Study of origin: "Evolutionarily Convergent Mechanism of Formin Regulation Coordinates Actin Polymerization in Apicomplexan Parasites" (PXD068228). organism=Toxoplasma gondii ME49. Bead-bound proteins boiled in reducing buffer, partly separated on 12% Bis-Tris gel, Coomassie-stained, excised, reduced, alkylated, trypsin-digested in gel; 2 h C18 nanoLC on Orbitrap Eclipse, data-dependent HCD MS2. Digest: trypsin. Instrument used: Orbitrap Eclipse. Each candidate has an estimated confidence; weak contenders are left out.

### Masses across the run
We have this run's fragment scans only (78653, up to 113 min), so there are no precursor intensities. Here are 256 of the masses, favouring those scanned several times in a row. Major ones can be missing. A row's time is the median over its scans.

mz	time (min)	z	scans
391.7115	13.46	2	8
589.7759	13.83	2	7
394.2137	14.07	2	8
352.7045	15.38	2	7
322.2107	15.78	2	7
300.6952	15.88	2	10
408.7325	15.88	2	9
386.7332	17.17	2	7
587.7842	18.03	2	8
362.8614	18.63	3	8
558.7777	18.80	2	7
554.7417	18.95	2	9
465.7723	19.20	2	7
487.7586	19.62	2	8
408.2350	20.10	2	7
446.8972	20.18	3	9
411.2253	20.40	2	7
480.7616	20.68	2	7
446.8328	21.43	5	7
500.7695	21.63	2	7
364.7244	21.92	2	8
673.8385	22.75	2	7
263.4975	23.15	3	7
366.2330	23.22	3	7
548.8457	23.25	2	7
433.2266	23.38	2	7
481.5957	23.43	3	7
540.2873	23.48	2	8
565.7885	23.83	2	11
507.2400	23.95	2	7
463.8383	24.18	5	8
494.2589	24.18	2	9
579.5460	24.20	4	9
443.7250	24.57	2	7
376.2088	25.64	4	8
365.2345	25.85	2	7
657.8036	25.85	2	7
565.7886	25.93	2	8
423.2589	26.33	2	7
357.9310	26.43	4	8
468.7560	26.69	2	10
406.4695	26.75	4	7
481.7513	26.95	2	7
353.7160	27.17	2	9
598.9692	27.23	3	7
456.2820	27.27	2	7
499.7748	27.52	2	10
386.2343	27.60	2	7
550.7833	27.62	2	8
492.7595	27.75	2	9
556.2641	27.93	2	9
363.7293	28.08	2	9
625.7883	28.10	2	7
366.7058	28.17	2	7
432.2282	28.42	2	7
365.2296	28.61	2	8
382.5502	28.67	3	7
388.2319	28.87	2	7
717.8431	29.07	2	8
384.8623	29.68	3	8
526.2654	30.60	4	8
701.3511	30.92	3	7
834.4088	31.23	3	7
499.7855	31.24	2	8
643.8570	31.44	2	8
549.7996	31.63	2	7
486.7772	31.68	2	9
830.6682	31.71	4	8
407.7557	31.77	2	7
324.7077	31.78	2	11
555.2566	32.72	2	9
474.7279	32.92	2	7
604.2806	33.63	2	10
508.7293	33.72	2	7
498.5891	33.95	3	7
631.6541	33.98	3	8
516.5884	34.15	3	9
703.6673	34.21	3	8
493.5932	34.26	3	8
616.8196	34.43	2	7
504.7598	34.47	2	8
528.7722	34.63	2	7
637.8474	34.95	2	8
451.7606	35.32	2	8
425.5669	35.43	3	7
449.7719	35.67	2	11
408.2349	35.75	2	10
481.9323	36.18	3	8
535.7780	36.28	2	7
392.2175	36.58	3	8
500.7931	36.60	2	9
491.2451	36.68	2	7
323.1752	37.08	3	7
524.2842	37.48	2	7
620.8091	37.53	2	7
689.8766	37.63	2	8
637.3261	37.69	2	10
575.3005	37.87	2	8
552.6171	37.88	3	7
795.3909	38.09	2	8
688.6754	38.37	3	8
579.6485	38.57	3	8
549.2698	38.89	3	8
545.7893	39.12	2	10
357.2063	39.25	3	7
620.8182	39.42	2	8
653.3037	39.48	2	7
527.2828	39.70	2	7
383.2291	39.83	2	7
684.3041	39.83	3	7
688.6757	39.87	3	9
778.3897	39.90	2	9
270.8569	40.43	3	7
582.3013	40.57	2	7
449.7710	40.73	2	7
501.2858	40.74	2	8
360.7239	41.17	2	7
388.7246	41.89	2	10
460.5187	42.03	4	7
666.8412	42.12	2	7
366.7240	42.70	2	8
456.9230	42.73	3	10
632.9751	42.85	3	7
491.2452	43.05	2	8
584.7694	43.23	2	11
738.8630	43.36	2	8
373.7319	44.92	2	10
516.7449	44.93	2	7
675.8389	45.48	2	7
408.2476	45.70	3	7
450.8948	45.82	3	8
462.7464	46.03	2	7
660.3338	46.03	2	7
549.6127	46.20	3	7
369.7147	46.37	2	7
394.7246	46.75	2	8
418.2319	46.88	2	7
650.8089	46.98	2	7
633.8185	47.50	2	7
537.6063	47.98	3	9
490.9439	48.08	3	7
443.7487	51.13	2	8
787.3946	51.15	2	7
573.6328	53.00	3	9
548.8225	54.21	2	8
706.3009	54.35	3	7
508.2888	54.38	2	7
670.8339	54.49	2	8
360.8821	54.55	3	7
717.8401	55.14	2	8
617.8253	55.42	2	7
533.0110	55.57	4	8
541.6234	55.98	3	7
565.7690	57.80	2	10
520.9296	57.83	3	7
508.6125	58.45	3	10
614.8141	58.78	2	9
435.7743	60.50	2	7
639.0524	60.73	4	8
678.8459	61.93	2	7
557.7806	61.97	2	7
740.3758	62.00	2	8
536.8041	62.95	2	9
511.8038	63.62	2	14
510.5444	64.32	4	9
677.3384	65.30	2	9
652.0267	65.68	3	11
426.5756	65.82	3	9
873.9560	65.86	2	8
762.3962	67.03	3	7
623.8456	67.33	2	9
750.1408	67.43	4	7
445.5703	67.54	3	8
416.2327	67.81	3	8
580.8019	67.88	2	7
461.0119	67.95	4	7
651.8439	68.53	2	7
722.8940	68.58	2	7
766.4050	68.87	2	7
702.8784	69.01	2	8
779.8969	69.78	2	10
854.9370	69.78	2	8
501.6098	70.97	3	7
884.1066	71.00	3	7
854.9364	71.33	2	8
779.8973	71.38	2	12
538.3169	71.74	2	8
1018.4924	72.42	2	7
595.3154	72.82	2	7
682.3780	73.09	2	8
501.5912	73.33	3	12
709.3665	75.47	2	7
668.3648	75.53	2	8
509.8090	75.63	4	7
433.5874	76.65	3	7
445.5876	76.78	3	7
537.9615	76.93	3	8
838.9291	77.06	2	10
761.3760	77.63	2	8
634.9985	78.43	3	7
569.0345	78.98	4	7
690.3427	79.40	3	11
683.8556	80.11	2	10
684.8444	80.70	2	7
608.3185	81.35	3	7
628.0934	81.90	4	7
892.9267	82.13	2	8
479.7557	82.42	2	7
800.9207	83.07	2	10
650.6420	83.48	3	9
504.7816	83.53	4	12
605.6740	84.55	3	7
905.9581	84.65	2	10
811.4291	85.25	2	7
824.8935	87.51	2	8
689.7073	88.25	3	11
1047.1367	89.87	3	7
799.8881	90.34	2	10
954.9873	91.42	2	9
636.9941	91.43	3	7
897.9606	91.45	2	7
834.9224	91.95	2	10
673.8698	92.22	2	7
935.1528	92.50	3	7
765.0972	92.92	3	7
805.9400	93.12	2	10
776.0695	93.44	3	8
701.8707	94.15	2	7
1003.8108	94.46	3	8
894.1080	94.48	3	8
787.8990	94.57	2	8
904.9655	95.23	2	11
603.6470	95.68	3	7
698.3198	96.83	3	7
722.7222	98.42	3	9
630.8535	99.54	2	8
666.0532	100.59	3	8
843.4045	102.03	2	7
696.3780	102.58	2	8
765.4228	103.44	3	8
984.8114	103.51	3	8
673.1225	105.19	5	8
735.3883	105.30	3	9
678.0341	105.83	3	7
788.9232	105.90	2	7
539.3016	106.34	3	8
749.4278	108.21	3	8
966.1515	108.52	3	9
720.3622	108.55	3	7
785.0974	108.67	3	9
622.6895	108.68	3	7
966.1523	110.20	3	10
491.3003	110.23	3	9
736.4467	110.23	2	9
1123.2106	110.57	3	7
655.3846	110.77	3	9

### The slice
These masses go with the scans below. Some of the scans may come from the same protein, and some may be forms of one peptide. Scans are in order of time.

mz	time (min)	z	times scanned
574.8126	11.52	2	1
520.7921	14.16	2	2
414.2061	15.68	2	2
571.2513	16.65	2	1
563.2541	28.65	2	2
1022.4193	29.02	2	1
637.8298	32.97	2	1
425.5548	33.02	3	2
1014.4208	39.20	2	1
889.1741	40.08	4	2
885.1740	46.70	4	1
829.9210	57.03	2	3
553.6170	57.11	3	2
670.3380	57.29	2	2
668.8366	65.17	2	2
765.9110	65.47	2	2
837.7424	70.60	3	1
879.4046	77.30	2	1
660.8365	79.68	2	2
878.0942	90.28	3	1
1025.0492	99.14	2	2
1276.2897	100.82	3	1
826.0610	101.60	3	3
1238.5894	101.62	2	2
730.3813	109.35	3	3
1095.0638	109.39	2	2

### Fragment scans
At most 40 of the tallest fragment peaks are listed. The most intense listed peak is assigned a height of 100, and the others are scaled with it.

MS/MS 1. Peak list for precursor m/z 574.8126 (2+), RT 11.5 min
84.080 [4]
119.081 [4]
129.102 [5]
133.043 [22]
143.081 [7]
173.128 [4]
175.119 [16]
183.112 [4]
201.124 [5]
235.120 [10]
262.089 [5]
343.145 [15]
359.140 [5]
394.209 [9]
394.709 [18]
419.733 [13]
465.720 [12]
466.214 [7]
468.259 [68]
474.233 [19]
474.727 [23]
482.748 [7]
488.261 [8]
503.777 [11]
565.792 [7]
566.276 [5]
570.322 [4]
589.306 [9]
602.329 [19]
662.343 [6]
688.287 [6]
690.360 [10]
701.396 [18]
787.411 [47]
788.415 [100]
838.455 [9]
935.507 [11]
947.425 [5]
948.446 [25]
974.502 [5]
Assigned peaks: 175.119 y1, 474.233 y4, 602.329 y5, 701.396 y6, 838.455 y7, 419.733 y7(2+), 935.507 y8, 468.259 y8(2+), 503.777 y9(2+), 143.081 b2, 974.502 b10, 84.080 Imm-K-NH3
Leading candidate: AAAPHVKPSDR (0.99)

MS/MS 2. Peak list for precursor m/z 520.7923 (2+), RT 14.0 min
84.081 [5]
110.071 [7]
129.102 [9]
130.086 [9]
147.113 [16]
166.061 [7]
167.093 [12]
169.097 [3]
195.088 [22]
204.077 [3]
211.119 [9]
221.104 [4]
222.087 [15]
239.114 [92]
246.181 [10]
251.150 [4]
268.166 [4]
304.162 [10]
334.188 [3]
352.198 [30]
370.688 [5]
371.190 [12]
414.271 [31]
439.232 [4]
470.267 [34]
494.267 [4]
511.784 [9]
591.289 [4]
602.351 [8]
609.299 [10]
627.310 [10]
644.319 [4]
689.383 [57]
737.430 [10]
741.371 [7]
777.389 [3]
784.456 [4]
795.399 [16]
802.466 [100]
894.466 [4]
Assigned peaks: 147.113 y1, 246.181 y2, 414.271 y4, 602.351 y6, 689.383 y7, 802.466 y8, 470.267 y9(2+), 239.114 b2, 352.198 b3, 439.232 b4, 627.310 b6, 795.399 b8, 894.466 b9, 129.102 y1-H2O, 130.086 y1-NH3, 784.456 y8-H2O, 221.104 b2-H2O, 334.188 b3-H2O, 609.299 b6-H2O, 777.389 b8-H2O, 211.119 a2, 511.784 precursor-H2O(2+), 169.097 internal PA, 251.150 internal HL, 268.166 internal PAV, 84.081 Imm-K-NH3, 110.071 Imm-H
Leading candidate: THLSSTPAVK (0.99)

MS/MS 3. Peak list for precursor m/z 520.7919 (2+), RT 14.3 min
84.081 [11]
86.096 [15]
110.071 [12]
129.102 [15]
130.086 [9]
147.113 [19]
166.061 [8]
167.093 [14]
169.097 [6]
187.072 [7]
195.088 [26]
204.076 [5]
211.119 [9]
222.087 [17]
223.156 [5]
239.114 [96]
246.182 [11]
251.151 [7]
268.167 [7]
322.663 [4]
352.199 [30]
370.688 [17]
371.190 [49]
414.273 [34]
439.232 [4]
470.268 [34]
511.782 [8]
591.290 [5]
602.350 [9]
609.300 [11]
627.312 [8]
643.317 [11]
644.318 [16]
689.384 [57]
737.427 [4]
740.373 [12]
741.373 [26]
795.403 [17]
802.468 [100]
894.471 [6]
The same precursor as scan 2 and at about the same time. Shared peaks include that scan's b9, y1, y2, y4, y6, y7, y8 and y9(2+).
Assigned peaks: 147.113 y1, 246.182 y2, 414.273 y4, 602.350 y6, 689.384 y7, 802.468 y8, 470.268 y9(2+), 239.114 b2, 352.199 b3, 439.232 b4, 627.312 b6, 795.403 b8, 894.471 b9, 129.102 y1-H2O, 130.086 y1-NH3, 609.300 b6-H2O, 211.119 a2, 511.782 precursor-H2O(2+), 169.097 internal PA, 223.156 internal HL-CO, 251.151 internal HL, 268.167 internal PAV, 84.081 Imm-K-NH3, 86.096 Imm-L/I, 110.071 Imm-H
Leading candidate: THLSSTPAVK (0.99)

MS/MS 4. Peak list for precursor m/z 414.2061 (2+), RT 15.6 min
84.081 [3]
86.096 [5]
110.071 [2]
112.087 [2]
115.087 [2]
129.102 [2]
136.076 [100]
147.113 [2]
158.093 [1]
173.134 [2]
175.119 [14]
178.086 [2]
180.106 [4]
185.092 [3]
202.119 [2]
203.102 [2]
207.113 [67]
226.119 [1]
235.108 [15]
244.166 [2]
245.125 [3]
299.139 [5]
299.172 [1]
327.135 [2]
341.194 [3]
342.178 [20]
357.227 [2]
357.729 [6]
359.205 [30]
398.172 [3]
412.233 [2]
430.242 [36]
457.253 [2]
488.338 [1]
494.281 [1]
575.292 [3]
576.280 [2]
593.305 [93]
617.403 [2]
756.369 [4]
Assigned peaks: 175.119 y1, 359.205 y3, 430.242 y4, 593.305 y5, 756.369 y6, 235.108 b2, 398.172 b3, 158.093 y1-NH3, 245.125 y2-NH3, 341.194 y3-H2O, 342.178 y3-NH3, 412.233 y4-H2O, 575.292 y5-H2O, 576.280 y5-NH3, 207.113 a2, 185.092 internal PS, 299.139 internal YY-CO, 327.135 internal YY, 112.087 Imm-R-NH3, 136.076 Imm-Y
Leading candidate: AYYAPSR (0.99)

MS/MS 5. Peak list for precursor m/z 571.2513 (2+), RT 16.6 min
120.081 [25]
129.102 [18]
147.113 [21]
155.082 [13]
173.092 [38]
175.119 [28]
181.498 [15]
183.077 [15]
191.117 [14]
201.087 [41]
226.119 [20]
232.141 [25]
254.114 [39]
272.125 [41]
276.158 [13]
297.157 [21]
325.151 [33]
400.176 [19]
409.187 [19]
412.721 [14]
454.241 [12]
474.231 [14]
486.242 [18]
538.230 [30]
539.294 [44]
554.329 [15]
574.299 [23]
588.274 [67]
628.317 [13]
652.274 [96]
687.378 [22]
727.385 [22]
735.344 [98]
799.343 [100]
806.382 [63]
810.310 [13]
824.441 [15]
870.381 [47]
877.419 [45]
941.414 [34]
Assigned peaks: 175.119 y1, 409.187 y3, 538.230 y4, 652.274 y5, 799.343 y6, 400.176 y6(2+), 870.381 y7, 941.414 y8, 201.087 b2, 272.125 b3, 474.231 y4-CH4SO, 588.274 y5-CH4SO, 735.344 y6-CH4SO, 806.382 y7-CH4SO, 877.419 y8-CH4SO, 183.077 b2-H2O, 254.114 b3-H2O, 325.151 b4-H2O, 173.092 a2, 120.081 Imm-F
Leading candidate: EAAAFNESM[Oxidation]R (0.99)

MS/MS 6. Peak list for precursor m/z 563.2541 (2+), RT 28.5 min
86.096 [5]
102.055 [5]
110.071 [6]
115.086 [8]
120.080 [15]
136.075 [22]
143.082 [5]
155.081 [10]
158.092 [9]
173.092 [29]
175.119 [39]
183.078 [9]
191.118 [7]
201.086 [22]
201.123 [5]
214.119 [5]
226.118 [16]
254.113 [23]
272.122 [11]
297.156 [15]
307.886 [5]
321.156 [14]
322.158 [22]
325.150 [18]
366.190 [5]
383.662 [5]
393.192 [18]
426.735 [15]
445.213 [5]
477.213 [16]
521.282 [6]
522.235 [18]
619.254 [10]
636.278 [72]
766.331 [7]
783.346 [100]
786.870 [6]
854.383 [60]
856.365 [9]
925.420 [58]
Relative to scan 5, the neutral mass is about 15.99 Da lighter. The peaks in common include that scan's b2, b3 and y1. Shifted by that mass: scan 5's y3 to 393.192, y4 to 522.235, y5 to 636.278, y6 to 783.346, y7 to 854.383.
Assigned peaks: 175.119 y1, 393.192 y3, 522.235 y4, 636.278 y5, 783.346 y6, 854.383 y7, 925.420 y8, 201.086 b2, 272.122 b3, 158.092 y1-NH3, 619.254 y5-NH3, 383.662 y6-NH3(2+), 183.078 b2-H2O, 254.113 b3-H2O, 325.150 b4-H2O, 102.055 a1, 173.092 a2, 115.086 internal AA-CO, 143.082 internal AA, 214.119 internal AAA, 120.080 Imm-F
Leading candidate: EAAAFNESMR (0.99)

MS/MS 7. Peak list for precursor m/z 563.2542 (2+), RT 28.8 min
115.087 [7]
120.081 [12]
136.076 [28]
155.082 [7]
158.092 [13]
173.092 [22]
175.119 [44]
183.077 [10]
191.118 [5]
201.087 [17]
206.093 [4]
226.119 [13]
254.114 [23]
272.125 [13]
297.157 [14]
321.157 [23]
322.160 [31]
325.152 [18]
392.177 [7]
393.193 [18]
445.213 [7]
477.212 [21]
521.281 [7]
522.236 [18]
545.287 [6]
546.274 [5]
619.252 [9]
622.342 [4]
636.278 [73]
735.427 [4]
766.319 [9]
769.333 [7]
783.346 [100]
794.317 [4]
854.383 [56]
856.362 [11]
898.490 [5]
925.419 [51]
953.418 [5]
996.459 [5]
Same precursor as scan 6 and at about the same time. The peaks in common include scan 6's b3, y1, y3, y4, y5, y6, y7 and y8.
Assigned peaks: 175.119 y1, 393.193 y3, 522.236 y4, 636.278 y5, 783.346 y6, 392.177 y6(2+), 854.383 y7, 925.419 y8, 996.459 y9, 201.087 b2, 272.125 b3, 158.092 y1-NH3, 619.252 y5-NH3, 766.319 y6-NH3, 183.077 b2-H2O, 254.114 b3-H2O, 325.152 b4-H2O, 173.092 a2, 120.081 Imm-F
Leading candidate: EAAAFNESMR (0.99)

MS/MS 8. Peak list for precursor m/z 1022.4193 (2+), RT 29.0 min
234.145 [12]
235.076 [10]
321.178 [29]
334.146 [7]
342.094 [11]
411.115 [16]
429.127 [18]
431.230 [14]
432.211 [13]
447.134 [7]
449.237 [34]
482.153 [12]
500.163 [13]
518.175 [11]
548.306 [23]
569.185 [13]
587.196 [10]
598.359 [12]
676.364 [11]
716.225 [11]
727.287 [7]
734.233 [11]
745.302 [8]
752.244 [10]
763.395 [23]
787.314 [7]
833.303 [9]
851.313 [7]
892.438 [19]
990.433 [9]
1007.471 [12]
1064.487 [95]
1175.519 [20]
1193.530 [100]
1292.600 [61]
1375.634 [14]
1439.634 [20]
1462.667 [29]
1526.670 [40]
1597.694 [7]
Assigned peaks: 234.145 y2, 321.178 y3, 449.237 y4, 548.306 y5, 676.364 y6, 763.395 y7, 892.438 y8, 1007.471 y9, 1064.487 y10, 1193.530 y11, 1292.600 y12, 1439.634 y13, 1526.670 y14, 1597.694 y15, 447.134 b4, 518.175 b5, 752.244 b7, 851.313 b8, 431.230 y4-H2O, 432.211 y4-NH3, 990.433 y9-NH3, 1175.519 y11-H2O, 1375.634 y13-CH4SO, 1462.667 y14-CH4SO, 342.094 b3-H2O, 429.127 b4-H2O, 500.163 b5-H2O, 587.196 b6-H2O, 734.233 b7-H2O, 787.314 b8-CH4SO, 833.303 b8-H2O, 235.076 internal SM[Oxidation], 334.146 internal SM[Oxidation]V
Leading candidate: EDDSASM[Oxidation]VEGDESQVQSSK (0.99)

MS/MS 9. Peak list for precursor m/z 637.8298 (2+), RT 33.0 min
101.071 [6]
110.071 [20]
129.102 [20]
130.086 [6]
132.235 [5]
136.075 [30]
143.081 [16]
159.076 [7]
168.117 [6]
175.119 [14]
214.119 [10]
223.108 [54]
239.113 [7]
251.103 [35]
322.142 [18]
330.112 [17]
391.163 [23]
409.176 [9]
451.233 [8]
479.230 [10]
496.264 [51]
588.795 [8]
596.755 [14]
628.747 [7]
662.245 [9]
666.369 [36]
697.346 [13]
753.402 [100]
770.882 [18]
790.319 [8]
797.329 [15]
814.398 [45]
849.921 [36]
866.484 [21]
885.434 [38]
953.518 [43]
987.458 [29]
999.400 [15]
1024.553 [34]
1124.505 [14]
Assigned peaks: 175.119 y1, 496.264 y4, 666.369 y6, 753.402 y7, 866.484 y8, 953.518 y9, 1024.553 y10, 251.103 b2, 322.142 b3, 409.176 b4, 391.163 b4-H2O, 223.108 a2, 159.076 internal AS, 110.071 Imm-H, 136.075 Imm-Y
Leading candidate: SYASISGIPSHR (0.99)

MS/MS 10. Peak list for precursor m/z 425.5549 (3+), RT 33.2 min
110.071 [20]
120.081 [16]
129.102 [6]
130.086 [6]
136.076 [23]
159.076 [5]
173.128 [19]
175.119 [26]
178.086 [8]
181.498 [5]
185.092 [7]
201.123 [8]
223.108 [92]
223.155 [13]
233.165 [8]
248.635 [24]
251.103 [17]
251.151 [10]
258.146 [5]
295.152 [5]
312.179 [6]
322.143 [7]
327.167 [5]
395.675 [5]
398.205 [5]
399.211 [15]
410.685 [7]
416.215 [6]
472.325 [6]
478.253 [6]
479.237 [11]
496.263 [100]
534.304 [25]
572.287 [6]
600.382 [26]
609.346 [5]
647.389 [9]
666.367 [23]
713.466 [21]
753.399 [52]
The same neutral mass as scan 9, in a different charge state and at about the same time. Shared peaks include that scan's b2, b3, y1, y4, y6 and y7.
Assigned peaks: 175.119 y1, 312.179 y2, 399.211 y3, 496.263 y4, 248.635 y4(2+), 609.346 y5, 666.367 y6, 753.399 y7, 251.103 b2, 322.143 b3, 295.152 y2-NH3, 478.253 y4-H2O, 479.237 y4-NH3, 223.108 a2, 159.076 internal AS, 173.128 internal SI-CO, 185.092 internal PS, 201.123 internal SI, 258.146 internal ISG, 110.071 Imm-H, 136.076 Imm-Y
Leading candidate: SYASISGIPSHR (0.99)

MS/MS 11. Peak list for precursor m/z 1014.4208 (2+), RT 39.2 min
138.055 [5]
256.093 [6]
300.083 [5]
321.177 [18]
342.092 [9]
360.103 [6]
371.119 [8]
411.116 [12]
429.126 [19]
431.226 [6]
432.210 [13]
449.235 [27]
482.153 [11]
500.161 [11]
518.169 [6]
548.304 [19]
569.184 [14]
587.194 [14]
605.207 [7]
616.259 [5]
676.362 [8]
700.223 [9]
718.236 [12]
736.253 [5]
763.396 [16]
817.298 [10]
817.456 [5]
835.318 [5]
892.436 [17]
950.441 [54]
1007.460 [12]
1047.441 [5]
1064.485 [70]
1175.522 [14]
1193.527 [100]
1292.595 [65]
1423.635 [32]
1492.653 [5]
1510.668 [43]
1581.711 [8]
Compared with scan 8, this peptide measures about 16.00 Da lighter. Shared peaks include scan 8's y5, y6, y7, y8, y9, y10, y11 and y12. Moved by the same mass: that scan's b8 to 835.318, y13 to 1423.635, y14 to 1510.668, y15 to 1581.711.
Assigned peaks: 321.177 y3, 449.235 y4, 548.304 y5, 676.362 y6, 763.396 y7, 892.436 y8, 1007.460 y9, 1064.485 y10, 1193.527 y11, 1292.595 y12, 1423.635 y13, 1510.668 y14, 1581.711 y15, 360.103 b3, 518.169 b5, 605.207 b6, 835.318 b8, 431.226 y4-H2O, 432.210 y4-NH3, 1175.522 y11-H2O, 1492.653 y14-H2O, 342.092 b3-H2O, 429.126 b4-H2O, 500.161 b5-H2O, 587.194 b6-H2O, 718.236 b7-H2O, 817.298 b8-H2O
Leading candidate: EDDSASMVEGDESQVQSSK (0.99)

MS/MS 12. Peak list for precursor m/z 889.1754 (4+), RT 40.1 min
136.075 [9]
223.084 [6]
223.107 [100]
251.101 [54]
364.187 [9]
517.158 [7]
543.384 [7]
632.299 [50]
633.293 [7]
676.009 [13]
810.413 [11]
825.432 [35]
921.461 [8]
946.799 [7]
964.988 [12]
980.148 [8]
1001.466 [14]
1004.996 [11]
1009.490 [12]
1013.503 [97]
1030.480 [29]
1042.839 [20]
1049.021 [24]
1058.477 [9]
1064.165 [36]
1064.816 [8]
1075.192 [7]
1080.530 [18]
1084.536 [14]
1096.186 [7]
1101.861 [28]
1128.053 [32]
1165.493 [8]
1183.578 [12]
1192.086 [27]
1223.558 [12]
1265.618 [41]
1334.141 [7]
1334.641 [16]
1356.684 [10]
Assigned peaks: 632.299 y6, 1356.684 y13, 921.461 y17(2+), 1013.503 y19(2+), 676.009 y19(3+), 1049.021 y20(2+), 1084.536 y21(2+), 1128.053 y22(2+), 1192.086 y23(2+), 1265.618 y24(2+), 1334.141 y25(2+), 1001.466 y28(3+), 1030.480 y29(3+), 1064.165 y30(3+), 1101.861 y31(3+), 251.101 b2, 364.187 b3, 1004.996 y19-NH3(2+), 1183.578 y23-NH3(2+), 223.107 a2, 136.075 Imm-Y, 1334.641 y25(2+)+i
Leading candidate: SYLTSTSM[Oxidation]HFQSAAPSSQNRPGSLQNKPSESGR (0.90)

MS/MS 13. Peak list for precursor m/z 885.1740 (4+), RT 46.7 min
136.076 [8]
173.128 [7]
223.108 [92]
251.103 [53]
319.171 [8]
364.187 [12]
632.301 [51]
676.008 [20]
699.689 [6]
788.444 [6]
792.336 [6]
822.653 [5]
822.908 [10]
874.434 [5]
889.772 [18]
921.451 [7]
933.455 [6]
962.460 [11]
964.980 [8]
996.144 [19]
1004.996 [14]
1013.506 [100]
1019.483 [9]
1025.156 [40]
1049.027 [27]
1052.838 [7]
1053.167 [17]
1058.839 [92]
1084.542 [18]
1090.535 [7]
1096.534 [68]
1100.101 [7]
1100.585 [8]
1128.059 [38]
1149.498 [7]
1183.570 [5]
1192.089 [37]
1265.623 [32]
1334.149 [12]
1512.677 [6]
Relative to scan 12, the neutral mass is about 16.01 Da lighter. Recurring here: scan 12's y19(2+), y19(3+), y20(2+), y21(2+), y22(2+), y23(2+), y24(2+) and y25(2+). Shifted by that mass, divided by the ion's charge: scan 12's y28(3+) to 996.144, y29(3+) to 1025.156, y30(3+) to 1058.839, y31(3+) to 1096.534.
Assigned peaks: 319.171 y3, 632.301 y6, 874.434 y8, 964.980 y18(2+), 1013.506 y19(2+), 676.008 y19(3+), 1049.027 y20(2+), 699.689 y20(3+), 1084.542 y21(2+), 1128.059 y22(2+), 1192.089 y23(2+), 1265.623 y24(2+), 1334.149 y25(2+), 889.772 y25(3+), 933.455 y26(3+), 962.460 y27(3+), 996.144 y28(3+), 1025.156 y29(3+), 1058.839 y30(3+), 1096.534 y31(3+), 822.653 y31(4+), 251.103 b2, 364.187 b3, 1512.677 b14, 1004.996 y19-NH3(2+), 1183.570 y23-NH3(2+), 223.108 a2, 136.076 Imm-Y, 822.908 y31(4+)+i
Leading candidate: SYLTSTSMHFQSAAPSSQNRPGSLQNKPSESGR (0.99)

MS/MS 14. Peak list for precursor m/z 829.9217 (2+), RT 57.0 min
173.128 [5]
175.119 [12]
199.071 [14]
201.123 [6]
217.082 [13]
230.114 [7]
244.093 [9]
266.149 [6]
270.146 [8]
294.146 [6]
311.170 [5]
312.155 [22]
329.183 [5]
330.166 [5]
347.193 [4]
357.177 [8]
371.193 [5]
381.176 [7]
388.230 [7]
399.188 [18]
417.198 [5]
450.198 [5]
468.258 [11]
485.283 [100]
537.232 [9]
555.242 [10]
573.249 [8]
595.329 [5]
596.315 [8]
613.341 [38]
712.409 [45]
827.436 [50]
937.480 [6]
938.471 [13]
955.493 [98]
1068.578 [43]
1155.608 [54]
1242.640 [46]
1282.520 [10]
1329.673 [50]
Assigned peaks: 175.119 y1, 388.230 y4, 485.283 y5, 613.341 y6, 712.409 y7, 827.436 y8, 955.493 y9, 1068.578 y10, 1155.608 y11, 1242.640 y12, 1329.673 y13, 217.082 b2, 330.166 b3, 417.198 b4, 468.258 y5-NH3, 596.315 y6-NH3, 937.480 y9-H2O, 938.471 y9-NH3, 199.071 b2-H2O, 312.155 b3-H2O, 399.188 b4-H2O, 573.249 b6-H2O, 173.128 internal SL-CO, 201.123 internal SL, 244.093 internal QD, 311.170 internal PGGV, 329.183 internal SIQ, 357.177 internal IQD
Leading candidate: ESLSSSIQDVQPGGVR (0.99)

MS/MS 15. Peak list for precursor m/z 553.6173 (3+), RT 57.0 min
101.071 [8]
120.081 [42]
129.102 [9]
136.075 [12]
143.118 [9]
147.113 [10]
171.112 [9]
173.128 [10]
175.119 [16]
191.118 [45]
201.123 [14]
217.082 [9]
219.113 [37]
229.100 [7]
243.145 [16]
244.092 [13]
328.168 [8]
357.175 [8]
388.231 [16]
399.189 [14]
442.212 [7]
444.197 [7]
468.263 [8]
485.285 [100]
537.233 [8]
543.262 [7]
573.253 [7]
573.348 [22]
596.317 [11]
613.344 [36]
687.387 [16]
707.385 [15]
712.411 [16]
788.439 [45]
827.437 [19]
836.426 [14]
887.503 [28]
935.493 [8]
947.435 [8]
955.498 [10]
The same neutral mass as scan 14, at another charge and at about the same time. Recurring here: that scan's b2, y1, y4, y5, y6, y7, y8 and y9.
Assigned peaks: 175.119 y1, 388.231 y4, 485.285 y5, 243.145 y5(2+), 613.344 y6, 712.411 y7, 827.437 y8, 955.498 y9, 217.082 b2, 947.435 b9, 468.263 y5-NH3, 596.317 y6-NH3, 399.189 b4-H2O, 573.253 b6-H2O, 173.128 internal SL-CO, 201.123 internal SL, 244.092 internal QD, 357.175 internal IQD, 101.071 Imm-Q
Leading candidate: ESLSSSIQDVQPGGVR (0.99)
Probably mixed in: AFVTNPMVVK, 2+, precursor 553.31. Ions: 147.113 y1, 219.113 b2, 573.348 y5, 687.387 y6, 788.439 y7, 887.503 y8

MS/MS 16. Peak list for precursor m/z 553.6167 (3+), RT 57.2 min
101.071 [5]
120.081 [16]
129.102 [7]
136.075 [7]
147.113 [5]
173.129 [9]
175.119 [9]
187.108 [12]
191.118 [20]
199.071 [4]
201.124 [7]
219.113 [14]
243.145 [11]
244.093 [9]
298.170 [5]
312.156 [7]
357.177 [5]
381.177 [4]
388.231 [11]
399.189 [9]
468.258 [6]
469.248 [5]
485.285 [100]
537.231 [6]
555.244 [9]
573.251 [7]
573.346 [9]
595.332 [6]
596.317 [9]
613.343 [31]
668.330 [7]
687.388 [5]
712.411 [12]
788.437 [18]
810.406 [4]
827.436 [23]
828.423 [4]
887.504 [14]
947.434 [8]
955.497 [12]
Same neutral mass as scan 14, at another charge and at about the same time. Shared peaks include scan 14's y1, y4, y5, y6, y7, y8 and y9.
Assigned peaks: 175.119 y1, 388.231 y4, 485.285 y5, 243.145 y5(2+), 613.343 y6, 712.411 y7, 827.436 y8, 955.497 y9, 947.434 b9, 468.258 y5-NH3, 596.317 y6-NH3, 810.406 y8-NH3, 469.248 y9-H2O(2+), 199.071 b2-H2O, 312.156 b3-H2O, 399.189 b4-H2O, 573.251 b6-H2O, 173.129 internal SL-CO, 201.124 internal SL, 244.093 internal QD, 357.177 internal IQD, 101.071 Imm-Q
Leading candidate: ESLSSSIQDVQPGGVR (0.90)
Probably mixed in: AFVTNPMVVK, 2+, precursor 553.31. Ions: 147.113 y1, 219.113 b2, 573.346 y5, 687.388 y6, 788.437 y7, 887.504 y8

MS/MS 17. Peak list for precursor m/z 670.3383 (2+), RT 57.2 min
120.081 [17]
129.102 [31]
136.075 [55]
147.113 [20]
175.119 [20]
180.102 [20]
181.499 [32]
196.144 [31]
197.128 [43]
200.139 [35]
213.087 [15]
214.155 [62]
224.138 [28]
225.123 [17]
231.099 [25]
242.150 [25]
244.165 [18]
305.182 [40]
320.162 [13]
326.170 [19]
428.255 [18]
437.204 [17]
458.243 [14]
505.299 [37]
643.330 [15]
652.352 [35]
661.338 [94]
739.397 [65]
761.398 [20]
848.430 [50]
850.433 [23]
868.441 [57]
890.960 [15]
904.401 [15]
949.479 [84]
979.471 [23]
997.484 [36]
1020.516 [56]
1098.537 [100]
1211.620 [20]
Assigned peaks: 147.113 y1, 305.182 y3, 505.299 y5, 739.397 y7, 868.441 y8, 997.484 y9, 1098.537 y10, 1211.620 y11, 242.150 b2, 129.102 y1-H2O, 850.433 y8-H2O, 979.471 y9-H2O, 224.138 b2-H2O, 225.123 b2-NH3, 326.170 b3-NH3, 904.401 b8-H2O, 214.155 a2, 661.338 precursor-H2O(2+), 213.087 internal TE-H2O, 231.099 internal TE, 120.081 Imm-F
Leading candidate: QLTEESFSLGTK (0.99)

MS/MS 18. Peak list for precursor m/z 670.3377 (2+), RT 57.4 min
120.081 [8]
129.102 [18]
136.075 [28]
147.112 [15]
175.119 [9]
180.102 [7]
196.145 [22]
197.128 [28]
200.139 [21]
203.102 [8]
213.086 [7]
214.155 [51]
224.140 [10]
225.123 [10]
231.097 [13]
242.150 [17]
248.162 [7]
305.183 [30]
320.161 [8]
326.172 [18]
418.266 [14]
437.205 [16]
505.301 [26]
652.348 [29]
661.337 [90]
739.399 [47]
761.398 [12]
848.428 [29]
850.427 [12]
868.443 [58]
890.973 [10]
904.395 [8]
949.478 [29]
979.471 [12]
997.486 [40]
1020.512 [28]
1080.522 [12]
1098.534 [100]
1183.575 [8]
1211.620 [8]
Same precursor as scan 17 and at about the same time. The peaks in common include scan 17's y1, y3, y5, y7, y8, y9, y10 and y11.
Assigned peaks: 147.112 y1, 248.162 y2, 305.183 y3, 418.266 y4, 505.301 y5, 739.399 y7, 868.443 y8, 997.486 y9, 1098.534 y10, 1211.620 y11, 242.150 b2, 129.102 y1-H2O, 850.427 y8-H2O, 979.471 y9-H2O, 1080.522 y10-H2O, 224.140 b2-H2O, 225.123 b2-NH3, 326.172 b3-NH3, 214.155 a2, 661.337 precursor-H2O(2+), 203.102 internal TE-CO, 213.086 internal TE-H2O, 231.097 internal TE, 120.081 Imm-F
Leading candidate: QLTEESFSLGTK (0.90)

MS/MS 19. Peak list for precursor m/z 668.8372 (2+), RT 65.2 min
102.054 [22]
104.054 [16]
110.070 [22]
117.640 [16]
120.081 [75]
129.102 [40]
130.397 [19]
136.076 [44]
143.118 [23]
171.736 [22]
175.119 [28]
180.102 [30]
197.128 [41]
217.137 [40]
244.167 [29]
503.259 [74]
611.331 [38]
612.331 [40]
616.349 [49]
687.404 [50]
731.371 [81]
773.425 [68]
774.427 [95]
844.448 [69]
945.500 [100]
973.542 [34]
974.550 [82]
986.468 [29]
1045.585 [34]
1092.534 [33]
Assigned peaks: 175.119 y1, 503.259 y5, 616.349 y6, 731.371 y7, 844.448 y8, 945.500 y9, 1092.534 y10, 217.137 a2, 104.054 Imm-M
Leading candidate: MLM[Oxidation]TLDIPGSSR (0.95); else M[Oxidation]LMTLDIPGSSR (0.05)
Localization is not certain.

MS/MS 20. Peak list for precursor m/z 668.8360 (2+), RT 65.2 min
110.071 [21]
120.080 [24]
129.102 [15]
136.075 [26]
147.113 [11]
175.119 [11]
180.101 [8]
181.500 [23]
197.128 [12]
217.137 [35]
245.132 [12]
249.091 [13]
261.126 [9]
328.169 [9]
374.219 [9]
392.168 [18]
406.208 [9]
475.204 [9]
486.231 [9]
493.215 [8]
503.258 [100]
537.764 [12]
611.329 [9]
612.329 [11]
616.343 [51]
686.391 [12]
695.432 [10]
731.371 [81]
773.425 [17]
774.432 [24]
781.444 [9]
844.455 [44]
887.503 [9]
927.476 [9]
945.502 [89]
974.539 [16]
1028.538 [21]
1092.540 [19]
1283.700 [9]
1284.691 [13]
Same precursor as scan 19 and at about the same time. Recurring here: scan 19's y1, y5, y6, y7, y8, y9 and y10.
Assigned peaks: 175.119 y1, 406.208 y4, 503.258 y5, 616.343 y6, 731.371 y7, 844.455 y8, 945.502 y9, 1092.540 y10, 245.132 b2, 392.168 b3, 493.215 b4, 486.231 y5-NH3, 1028.538 y10-CH4SO, 537.764 y10-H2O(2+), 328.169 b3-CH4SO, 475.204 b4-H2O, 217.137 a2, 249.091 internal M[Oxidation]T, 261.126 internal LM[Oxidation]
Leading candidate: MLM[Oxidation]TLDIPGSSR (0.98)

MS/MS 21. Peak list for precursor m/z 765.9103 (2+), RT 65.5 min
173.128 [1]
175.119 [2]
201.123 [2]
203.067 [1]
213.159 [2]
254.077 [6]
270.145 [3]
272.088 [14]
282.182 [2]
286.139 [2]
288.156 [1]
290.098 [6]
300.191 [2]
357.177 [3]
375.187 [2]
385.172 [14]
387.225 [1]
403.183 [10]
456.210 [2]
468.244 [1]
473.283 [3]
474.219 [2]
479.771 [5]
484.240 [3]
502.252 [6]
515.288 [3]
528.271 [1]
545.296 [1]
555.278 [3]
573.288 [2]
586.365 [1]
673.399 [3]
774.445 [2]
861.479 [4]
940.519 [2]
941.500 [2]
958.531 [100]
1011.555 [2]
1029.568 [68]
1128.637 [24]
Assigned peaks: 175.119 y1, 473.283 y5, 586.365 y6, 673.399 y7, 774.445 y8, 861.479 y9, 958.531 y10, 479.771 y10(2+), 1029.568 y11, 515.288 y11(2+), 1128.637 y12, 203.067 b2, 290.098 b3, 403.183 b4, 502.252 b5, 573.288 b6, 940.519 y10-H2O, 941.500 y10-NH3, 1011.555 y11-H2O, 272.088 b3-H2O, 385.172 b4-H2O, 484.240 b5-H2O, 555.278 b6-H2O, 375.187 a4, 545.296 a6, 173.128 internal SL-CO, 201.123 internal SL, 213.159 internal LV, 270.145 internal SSL-H2O, 282.182 internal SLV-H2O, 286.139 internal PST, 288.156 internal SSL, 300.191 internal SLV, 357.177 internal APST, 387.225 internal SSLV
Leading candidate: DSSLVAPSTSIGAAVR (0.99)

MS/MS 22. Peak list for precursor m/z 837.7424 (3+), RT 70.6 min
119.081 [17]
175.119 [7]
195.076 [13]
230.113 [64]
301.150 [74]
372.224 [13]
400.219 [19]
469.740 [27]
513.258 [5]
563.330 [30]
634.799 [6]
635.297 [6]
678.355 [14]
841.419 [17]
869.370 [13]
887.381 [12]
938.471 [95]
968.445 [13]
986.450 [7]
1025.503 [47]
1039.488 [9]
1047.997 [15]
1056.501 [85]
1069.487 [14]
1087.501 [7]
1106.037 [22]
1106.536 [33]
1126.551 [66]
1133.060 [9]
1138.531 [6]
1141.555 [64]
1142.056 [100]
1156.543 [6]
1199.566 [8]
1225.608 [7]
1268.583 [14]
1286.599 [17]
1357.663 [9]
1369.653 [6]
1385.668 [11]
Assigned peaks: 175.119 y1, 563.330 y4, 678.355 y5, 841.419 y6, 938.471 y7, 469.740 y7(2+), 1025.503 y8, 513.258 y8(2+), 1126.551 y9, 1056.501 y19(2+), 1106.037 y20(2+), 1141.555 y21(2+), 230.113 b2, 301.150 b3, 400.219 b4, 1199.566 b12, 1286.599 b13, 1385.668 b14, 1047.997 y19-NH3(2+), 1268.583 b13-H2O, 634.799 b13-H2O(2+), 372.224 a4, 1357.663 a14, 635.297 b13-H2O(2+)+i, 1106.536 y20(2+)+i, 1142.056 y21(2+)+i
Leading candidate: TQAVPTRGDESGSVTSPYDQLFR (0.99)

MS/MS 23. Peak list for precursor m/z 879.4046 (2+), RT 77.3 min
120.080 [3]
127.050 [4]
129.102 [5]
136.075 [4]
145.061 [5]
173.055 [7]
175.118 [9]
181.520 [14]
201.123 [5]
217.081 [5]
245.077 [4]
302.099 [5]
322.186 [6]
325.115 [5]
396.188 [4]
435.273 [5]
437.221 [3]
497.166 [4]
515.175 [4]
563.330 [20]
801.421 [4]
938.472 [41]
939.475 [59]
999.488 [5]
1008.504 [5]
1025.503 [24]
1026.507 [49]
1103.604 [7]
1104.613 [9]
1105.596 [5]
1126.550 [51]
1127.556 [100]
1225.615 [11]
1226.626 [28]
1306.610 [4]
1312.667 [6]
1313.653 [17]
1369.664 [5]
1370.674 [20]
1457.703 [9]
Against scan 22, the neutral mass is about 753.41 Da lighter. Shared peaks include scan 22's y1, y4, y7, y8 and y9.
Assigned peaks: 175.118 y1, 322.186 y2, 435.273 y3, 563.330 y4, 938.472 y7, 1025.503 y8, 1126.550 y9, 1225.615 y10, 1312.667 y11, 1369.664 y12, 173.055 b2, 302.099 b3, 515.175 b6-H2O, 145.061 a2, 120.080 Imm-F, 136.075 Imm-Y
Leading candidate: GDESGSVTSPYDQLFR (0.99)

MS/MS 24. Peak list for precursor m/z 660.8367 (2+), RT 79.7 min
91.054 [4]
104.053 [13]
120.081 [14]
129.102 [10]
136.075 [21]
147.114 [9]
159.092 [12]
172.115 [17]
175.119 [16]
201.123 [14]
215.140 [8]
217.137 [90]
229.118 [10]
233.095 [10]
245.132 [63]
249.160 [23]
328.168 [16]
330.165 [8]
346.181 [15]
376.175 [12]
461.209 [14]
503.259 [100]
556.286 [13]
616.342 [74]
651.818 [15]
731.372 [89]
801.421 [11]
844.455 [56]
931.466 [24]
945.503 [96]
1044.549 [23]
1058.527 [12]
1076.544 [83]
Compared with scan 20, this peptide measures about 16.00 Da lighter. The peaks in common include that scan's b2, y1, y5, y6, y7, y8 and y9. Moved by the same mass: scan 20's b3 to 376.175, y10 to 1076.544.
Assigned peaks: 175.119 y1, 503.259 y5, 616.342 y6, 731.372 y7, 844.455 y8, 945.503 y9, 1076.544 y10, 245.132 b2, 376.175 b3, 1058.527 y10-H2O, 217.137 a2, 201.123 internal LD-CO, 215.140 internal TL, 229.118 internal LD, 233.095 internal MT, 328.168 internal LMT-H2O, 330.165 internal TLD, 346.181 internal LMT, 461.209 internal MTLD, 104.053 Imm-M
Leading candidate: MLMTLDIPGSSR (0.99)

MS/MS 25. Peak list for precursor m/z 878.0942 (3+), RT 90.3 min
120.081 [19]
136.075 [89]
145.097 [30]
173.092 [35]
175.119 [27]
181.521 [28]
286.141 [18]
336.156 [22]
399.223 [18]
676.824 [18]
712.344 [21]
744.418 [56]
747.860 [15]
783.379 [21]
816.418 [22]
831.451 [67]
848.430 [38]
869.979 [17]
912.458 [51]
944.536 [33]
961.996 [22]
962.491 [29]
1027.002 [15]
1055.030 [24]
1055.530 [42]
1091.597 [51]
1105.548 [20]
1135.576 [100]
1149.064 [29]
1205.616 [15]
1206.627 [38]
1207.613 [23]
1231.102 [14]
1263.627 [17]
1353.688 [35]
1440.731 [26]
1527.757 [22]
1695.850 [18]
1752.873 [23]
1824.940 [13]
Assigned peaks: 175.119 y1, 744.418 y6, 831.451 y7, 944.536 y8, 1091.597 y9, 1206.627 y10, 1353.688 y11, 1440.731 y12, 1527.757 y13, 1695.850 y15, 848.430 y15(2+), 1752.873 y16, 912.458 y17(2+), 961.996 y18(2+), 1055.030 y20(2+), 1105.548 y21(2+), 1149.064 y22(2+), 173.092 b2, 336.156 b3, 145.097 a2, 286.141 internal GEV, 399.223 internal LSPT, 120.081 Imm-F, 136.075 Imm-Y, 962.491 y18(2+)+i, 1055.530 y20(2+)+i
Leading candidate: TAYSTGEVAGPASSFDFLSPTGWKR (0.99)

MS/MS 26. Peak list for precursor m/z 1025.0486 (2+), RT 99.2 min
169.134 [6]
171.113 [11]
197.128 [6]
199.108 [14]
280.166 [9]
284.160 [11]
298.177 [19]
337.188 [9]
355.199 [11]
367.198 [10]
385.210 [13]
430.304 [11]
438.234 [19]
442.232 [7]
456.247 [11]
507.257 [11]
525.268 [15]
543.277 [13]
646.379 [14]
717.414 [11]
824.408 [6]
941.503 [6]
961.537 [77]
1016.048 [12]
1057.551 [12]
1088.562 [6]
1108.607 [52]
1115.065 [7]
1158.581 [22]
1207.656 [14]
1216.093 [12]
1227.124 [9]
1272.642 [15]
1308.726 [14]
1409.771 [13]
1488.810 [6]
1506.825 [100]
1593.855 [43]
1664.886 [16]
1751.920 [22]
Assigned peaks: 430.304 y4, 646.379 y6, 717.414 y7, 961.537 y9, 1108.607 y10, 1308.726 y12, 1409.771 y13, 1506.825 y14, 1593.855 y15, 1664.886 y16, 1751.920 y17, 199.108 b2, 298.177 b3, 385.210 b4, 456.247 b5, 543.277 b6, 941.503 b10, 1088.562 b11, 1488.810 y14-H2O, 280.166 b3-H2O, 367.198 b4-H2O, 438.234 b5-H2O, 525.268 b6-H2O, 824.408 b9-H2O, 171.113 a2, 1016.048 precursor-H2O(2+), 169.134 internal PV-CO, 197.128 internal PV, 284.160 internal PVS, 355.199 internal PVSA, 442.232 internal PVSAS
Leading candidate: TPVSASPTTVFPFASEGLLK (0.99)

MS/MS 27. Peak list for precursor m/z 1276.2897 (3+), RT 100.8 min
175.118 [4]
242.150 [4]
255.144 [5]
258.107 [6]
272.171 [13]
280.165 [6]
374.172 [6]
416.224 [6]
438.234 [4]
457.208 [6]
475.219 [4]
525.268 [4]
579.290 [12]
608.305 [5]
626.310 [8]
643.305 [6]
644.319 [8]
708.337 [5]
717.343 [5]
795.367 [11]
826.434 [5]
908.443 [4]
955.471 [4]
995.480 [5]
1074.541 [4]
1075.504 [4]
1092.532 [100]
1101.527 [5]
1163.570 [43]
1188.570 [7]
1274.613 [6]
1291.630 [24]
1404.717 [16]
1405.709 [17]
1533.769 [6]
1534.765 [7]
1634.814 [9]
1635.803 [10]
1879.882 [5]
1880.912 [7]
Assigned peaks: 175.118 y1, 272.171 y2, 416.224 y4, 579.290 y5, 708.337 y6, 795.367 y7, 908.443 y8, 995.480 y9, 1092.532 y10, 1163.570 y11, 1291.630 y12, 1404.717 y13, 1533.769 y14, 1634.814 y15, 1879.882 y18, 644.319 b7, 1101.527 b11, 1188.570 b12, 255.144 y2-NH3, 1074.541 y10-H2O, 1075.504 y10-NH3, 1274.613 y12-NH3, 258.107 b3-H2O, 626.310 b7-H2O, 826.434 b9-H2O, 955.471 b10-H2O, 242.150 internal LQ, 374.172 internal PFE, 475.219 internal PFET, 1405.709 y13+i, 1534.765 y14+i
Leading candidate: STSPVTASLEQSPFETVSVSSATELQAPSISEYGSPR (0.99)

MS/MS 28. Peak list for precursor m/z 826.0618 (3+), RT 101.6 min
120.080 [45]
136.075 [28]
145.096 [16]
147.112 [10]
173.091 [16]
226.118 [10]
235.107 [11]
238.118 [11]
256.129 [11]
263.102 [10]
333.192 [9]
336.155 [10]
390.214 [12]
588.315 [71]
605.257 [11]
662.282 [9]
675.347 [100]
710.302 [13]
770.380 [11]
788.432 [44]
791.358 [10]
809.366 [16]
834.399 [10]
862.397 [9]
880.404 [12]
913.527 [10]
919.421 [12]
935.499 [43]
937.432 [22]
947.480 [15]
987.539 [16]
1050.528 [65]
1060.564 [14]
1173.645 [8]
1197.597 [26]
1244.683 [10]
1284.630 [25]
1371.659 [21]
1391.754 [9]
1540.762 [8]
Against scan 25, the neutral mass is about 156.10 Da lighter. Recurring here: scan 25's b2 and b3. Shifted by that mass: that scan's y6 to 588.315 (y5 here), y7 to 675.347 (y6 here), y8 to 788.432 (y7 here), y9 to 935.499 (y8 here), y10 to 1050.528 (y9 here).
Assigned peaks: 147.112 y1, 333.192 y2, 390.214 y3, 588.315 y5, 675.347 y6, 788.432 y7, 935.499 y8, 1050.528 y9, 1197.597 y10, 1284.630 y11, 1371.659 y12, 770.380 y14(2+), 834.399 y16(2+), 173.091 b2, 336.155 b3, 710.302 b7, 809.366 b8, 880.404 b9, 937.432 b10, 791.358 b8-H2O, 862.397 b9-H2O, 919.421 b10-H2O, 145.096 a2, 226.118 internal AGP, 235.107 internal AY, 238.118 internal PAS-H2O, 256.129 internal PAS, 263.102 internal FD, 605.257 internal PASSFD, 120.080 Imm-F, 136.075 Imm-Y
Leading candidate: TAYSTGEVAGPASSFDFLSPTGWK (0.99)

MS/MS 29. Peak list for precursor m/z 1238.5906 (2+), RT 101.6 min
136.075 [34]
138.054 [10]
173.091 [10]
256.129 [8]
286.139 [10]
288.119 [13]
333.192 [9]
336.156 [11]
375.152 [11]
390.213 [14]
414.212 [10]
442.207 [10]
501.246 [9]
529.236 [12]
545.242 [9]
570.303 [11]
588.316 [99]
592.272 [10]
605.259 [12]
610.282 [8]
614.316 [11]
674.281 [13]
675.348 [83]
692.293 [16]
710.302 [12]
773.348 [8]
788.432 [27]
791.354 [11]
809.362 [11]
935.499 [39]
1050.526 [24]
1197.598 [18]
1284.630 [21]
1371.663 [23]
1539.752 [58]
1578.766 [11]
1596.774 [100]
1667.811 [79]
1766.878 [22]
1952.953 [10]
The same neutral mass as scan 28, at another charge and at about the same time. Recurring here: that scan's y5, y6, y7, y8, y9, y10, y11 and y12.
Assigned peaks: 333.192 y2, 390.213 y3, 588.316 y5, 675.348 y6, 788.432 y7, 935.499 y8, 1050.526 y9, 1197.598 y10, 1284.630 y11, 1371.663 y12, 1539.752 y14, 1596.774 y15, 1667.811 y16, 1766.878 y17, 1952.953 y19, 173.091 b2, 336.156 b3, 710.302 b7, 809.362 b8, 570.303 y5-H2O, 1578.766 y15-H2O, 692.293 b7-H2O, 791.354 b8-H2O, 256.129 internal PAS, 286.139 internal GEV, 288.119 internal TGE, 375.152 internal STGE, 442.207 internal PTGW, 605.259 internal PASSFD, 136.075 Imm-Y
Leading candidate: TAYSTGEVAGPASSFDFLSPTGWK (0.99)

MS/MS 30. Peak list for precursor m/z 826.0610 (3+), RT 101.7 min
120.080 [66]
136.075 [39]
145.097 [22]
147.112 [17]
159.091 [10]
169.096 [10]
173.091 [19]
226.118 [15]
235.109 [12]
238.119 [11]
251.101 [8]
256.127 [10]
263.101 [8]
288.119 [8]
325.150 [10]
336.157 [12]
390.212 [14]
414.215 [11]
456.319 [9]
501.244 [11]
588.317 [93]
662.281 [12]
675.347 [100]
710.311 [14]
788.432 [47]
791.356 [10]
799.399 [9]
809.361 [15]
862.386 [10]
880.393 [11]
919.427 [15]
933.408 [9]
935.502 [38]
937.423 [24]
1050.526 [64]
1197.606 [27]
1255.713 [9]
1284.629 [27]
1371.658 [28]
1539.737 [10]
The same precursor as scan 28 and at about the same time. Recurring here: scan 28's y5, y6, y7, y8, y9, y10, y11 and y12.
Assigned peaks: 147.112 y1, 390.212 y3, 588.317 y5, 675.347 y6, 788.432 y7, 935.502 y8, 1050.526 y9, 1197.606 y10, 1284.629 y11, 1371.658 y12, 1539.737 y14, 173.091 b2, 336.157 b3, 710.311 b7, 809.361 b8, 880.393 b9, 937.423 b10, 791.356 b8-H2O, 862.386 b9-H2O, 919.427 b10-H2O, 145.097 a2, 169.096 internal PA, 226.118 internal AGP, 235.109 internal AY, 238.119 internal PAS-H2O, 251.101 internal YS, 256.127 internal PAS, 263.101 internal FD, 288.119 internal TGE, 120.080 Imm-F, 136.075 Imm-Y, 159.091 Imm-W
Leading candidate: TAYSTGEVAGPASSFDFLSPTGWK (0.99)

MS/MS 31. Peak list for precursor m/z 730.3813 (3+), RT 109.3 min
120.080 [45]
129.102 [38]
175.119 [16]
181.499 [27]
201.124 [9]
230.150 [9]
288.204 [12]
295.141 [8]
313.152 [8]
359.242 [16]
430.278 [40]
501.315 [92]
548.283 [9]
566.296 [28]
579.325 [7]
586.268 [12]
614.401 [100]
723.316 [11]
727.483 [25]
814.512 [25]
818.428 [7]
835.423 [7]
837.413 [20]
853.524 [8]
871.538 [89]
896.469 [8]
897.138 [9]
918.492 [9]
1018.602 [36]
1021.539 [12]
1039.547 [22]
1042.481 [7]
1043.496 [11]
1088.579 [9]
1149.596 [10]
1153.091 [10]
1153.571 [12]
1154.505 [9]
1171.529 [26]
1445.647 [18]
Assigned peaks: 175.119 y1, 288.204 y2, 359.242 y3, 430.278 y4, 501.315 y5, 614.401 y6, 727.483 y7, 814.512 y8, 871.538 y9, 1018.602 y10, 313.152 b4, 566.296 b7, 1042.481 b12, 1171.529 b13, 853.524 y9-H2O, 295.141 b4-H2O, 548.283 b7-H2O, 1154.505 b13-NH3, 201.124 internal SL, 120.080 Imm-F
Leading candidate: GPSAGPVSSTSNEFGSLLAAALR (0.99)

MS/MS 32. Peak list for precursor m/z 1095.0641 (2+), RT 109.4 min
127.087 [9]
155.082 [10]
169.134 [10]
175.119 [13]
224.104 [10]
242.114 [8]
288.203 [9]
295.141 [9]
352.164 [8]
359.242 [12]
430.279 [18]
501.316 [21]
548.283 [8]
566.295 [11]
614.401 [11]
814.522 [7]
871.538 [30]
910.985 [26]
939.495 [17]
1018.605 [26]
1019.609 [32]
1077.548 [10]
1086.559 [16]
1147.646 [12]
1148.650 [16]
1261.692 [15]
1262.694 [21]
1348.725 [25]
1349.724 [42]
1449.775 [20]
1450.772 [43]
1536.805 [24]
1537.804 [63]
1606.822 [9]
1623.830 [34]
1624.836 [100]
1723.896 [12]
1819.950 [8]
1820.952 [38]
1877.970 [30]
Same neutral mass as scan 31, at another charge and at about the same time. Shared peaks include that scan's y2, y3, y4, y5, y6, y8, y9 and y10.
Assigned peaks: 175.119 y1, 288.203 y2, 359.242 y3, 430.279 y4, 501.316 y5, 614.401 y6, 814.522 y8, 871.538 y9, 1018.605 y10, 1147.646 y11, 1261.692 y12, 1348.725 y13, 1449.775 y14, 1536.805 y15, 1623.830 y16, 1819.950 y18, 155.082 b2, 242.114 b3, 566.295 b7, 1606.822 y16-NH3, 224.104 b3-H2O, 295.141 b4-H2O, 352.164 b5-H2O, 548.283 b7-H2O, 127.087 a2, 1086.559 precursor-NH3(2+), 1019.609 y10+i, 1148.650 y11+i, 1262.694 y12+i
Leading candidate: GPSAGPVSSTSNEFGSLLAAALR (0.99)

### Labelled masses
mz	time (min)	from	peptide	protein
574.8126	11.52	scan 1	AAAPHVKPSDR	Omega secalin, putative (S8EZU9)
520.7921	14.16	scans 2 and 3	THLSSTPAVK	Omega secalin, putative (S8EZU9)
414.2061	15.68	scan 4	AYYAPSR	Omega secalin, putative (S8EZU9)
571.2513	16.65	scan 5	EAAAFNESM[Oxidation]R	Omega secalin, putative (S8EZU9)
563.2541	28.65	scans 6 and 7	EAAAFNESMR	Omega secalin, putative (S8EZU9)
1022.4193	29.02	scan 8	EDDSASM[Oxidation]VEGDESQVQSSK	Omega secalin, putative (S8EZU9)
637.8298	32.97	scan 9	SYASISGIPSHR	Omega secalin, putative (S8EZU9)
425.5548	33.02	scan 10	SYASISGIPSHR	Omega secalin, putative (S8EZU9)
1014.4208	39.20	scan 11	EDDSASMVEGDESQVQSSK	Omega secalin, putative (S8EZU9)
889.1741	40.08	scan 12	SYLTSTSM[Oxidation]HFQSAAPSSQNRPGSLQNKPSESGR	Omega secalin, putative (S8EZU9)
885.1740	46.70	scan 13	SYLTSTSMHFQSAAPSSQNRPGSLQNKPSESGR	Omega secalin, putative (S8EZU9)
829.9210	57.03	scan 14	ESLSSSIQDVQPGGVR	Omega secalin, putative (S8EZU9)
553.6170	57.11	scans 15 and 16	ESLSSSIQDVQPGGVR	Omega secalin, putative (S8EZU9)
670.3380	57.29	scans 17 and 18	QLTEESFSLGTK	Omega secalin, putative (S8EZU9)
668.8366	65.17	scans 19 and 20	MLM[Oxidation]TLDIPGSSR	Omega secalin, putative (S8EZU9)
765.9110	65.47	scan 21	DSSLVAPSTSIGAAVR	Omega secalin, putative (S8EZU9)
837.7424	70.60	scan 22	TQAVPTRGDESGSVTSPYDQLFR	Omega secalin, putative (S8EZU9)
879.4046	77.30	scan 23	GDESGSVTSPYDQLFR	Omega secalin, putative (S8EZU9)
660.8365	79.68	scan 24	MLMTLDIPGSSR	Omega secalin, putative (S8EZU9)
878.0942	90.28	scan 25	TAYSTGEVAGPASSFDFLSPTGWKR	Omega secalin, putative (S8EZU9)
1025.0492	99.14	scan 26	TPVSASPTTVFPFASEGLLK	Omega secalin, putative (S8EZU9)
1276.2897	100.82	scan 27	STSPVTASLEQSPFETVSVSSATELQAPSISEYGSPR	Omega secalin, putative (S8EZU9)
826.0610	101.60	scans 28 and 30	TAYSTGEVAGPASSFDFLSPTGWK	Omega secalin, putative (S8EZU9)
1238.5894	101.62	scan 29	TAYSTGEVAGPASSFDFLSPTGWK	Omega secalin, putative (S8EZU9)
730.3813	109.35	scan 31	GPSAGPVSSTSNEFGSLLAAALR	Omega secalin, putative (S8EZU9)
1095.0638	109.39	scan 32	GPSAGPVSSTSNEFGSLLAAALR	Omega secalin, putative (S8EZU9)

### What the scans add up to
- Scans 1, 2, 3, 4, 5, 6, 7, 8, 9, 10, 11, 12, 13, 14, 15, 16, 17, 18, 19, 20, 21, 22, 23, 24, 25, 26, 27, 28, 29, 30, 31 and 32: 18 peptides of Omega secalin, putative (TGME49_231960, S8EZU9). These scans cover residues 1125-1136, 1142-1148, 1190-1214, 1276-1308, 1315-1347, 1358-1368, 1422-1491, 1600-1615, 1632-1662, 1748-1775 and 1786-1805 of its 1904 residues.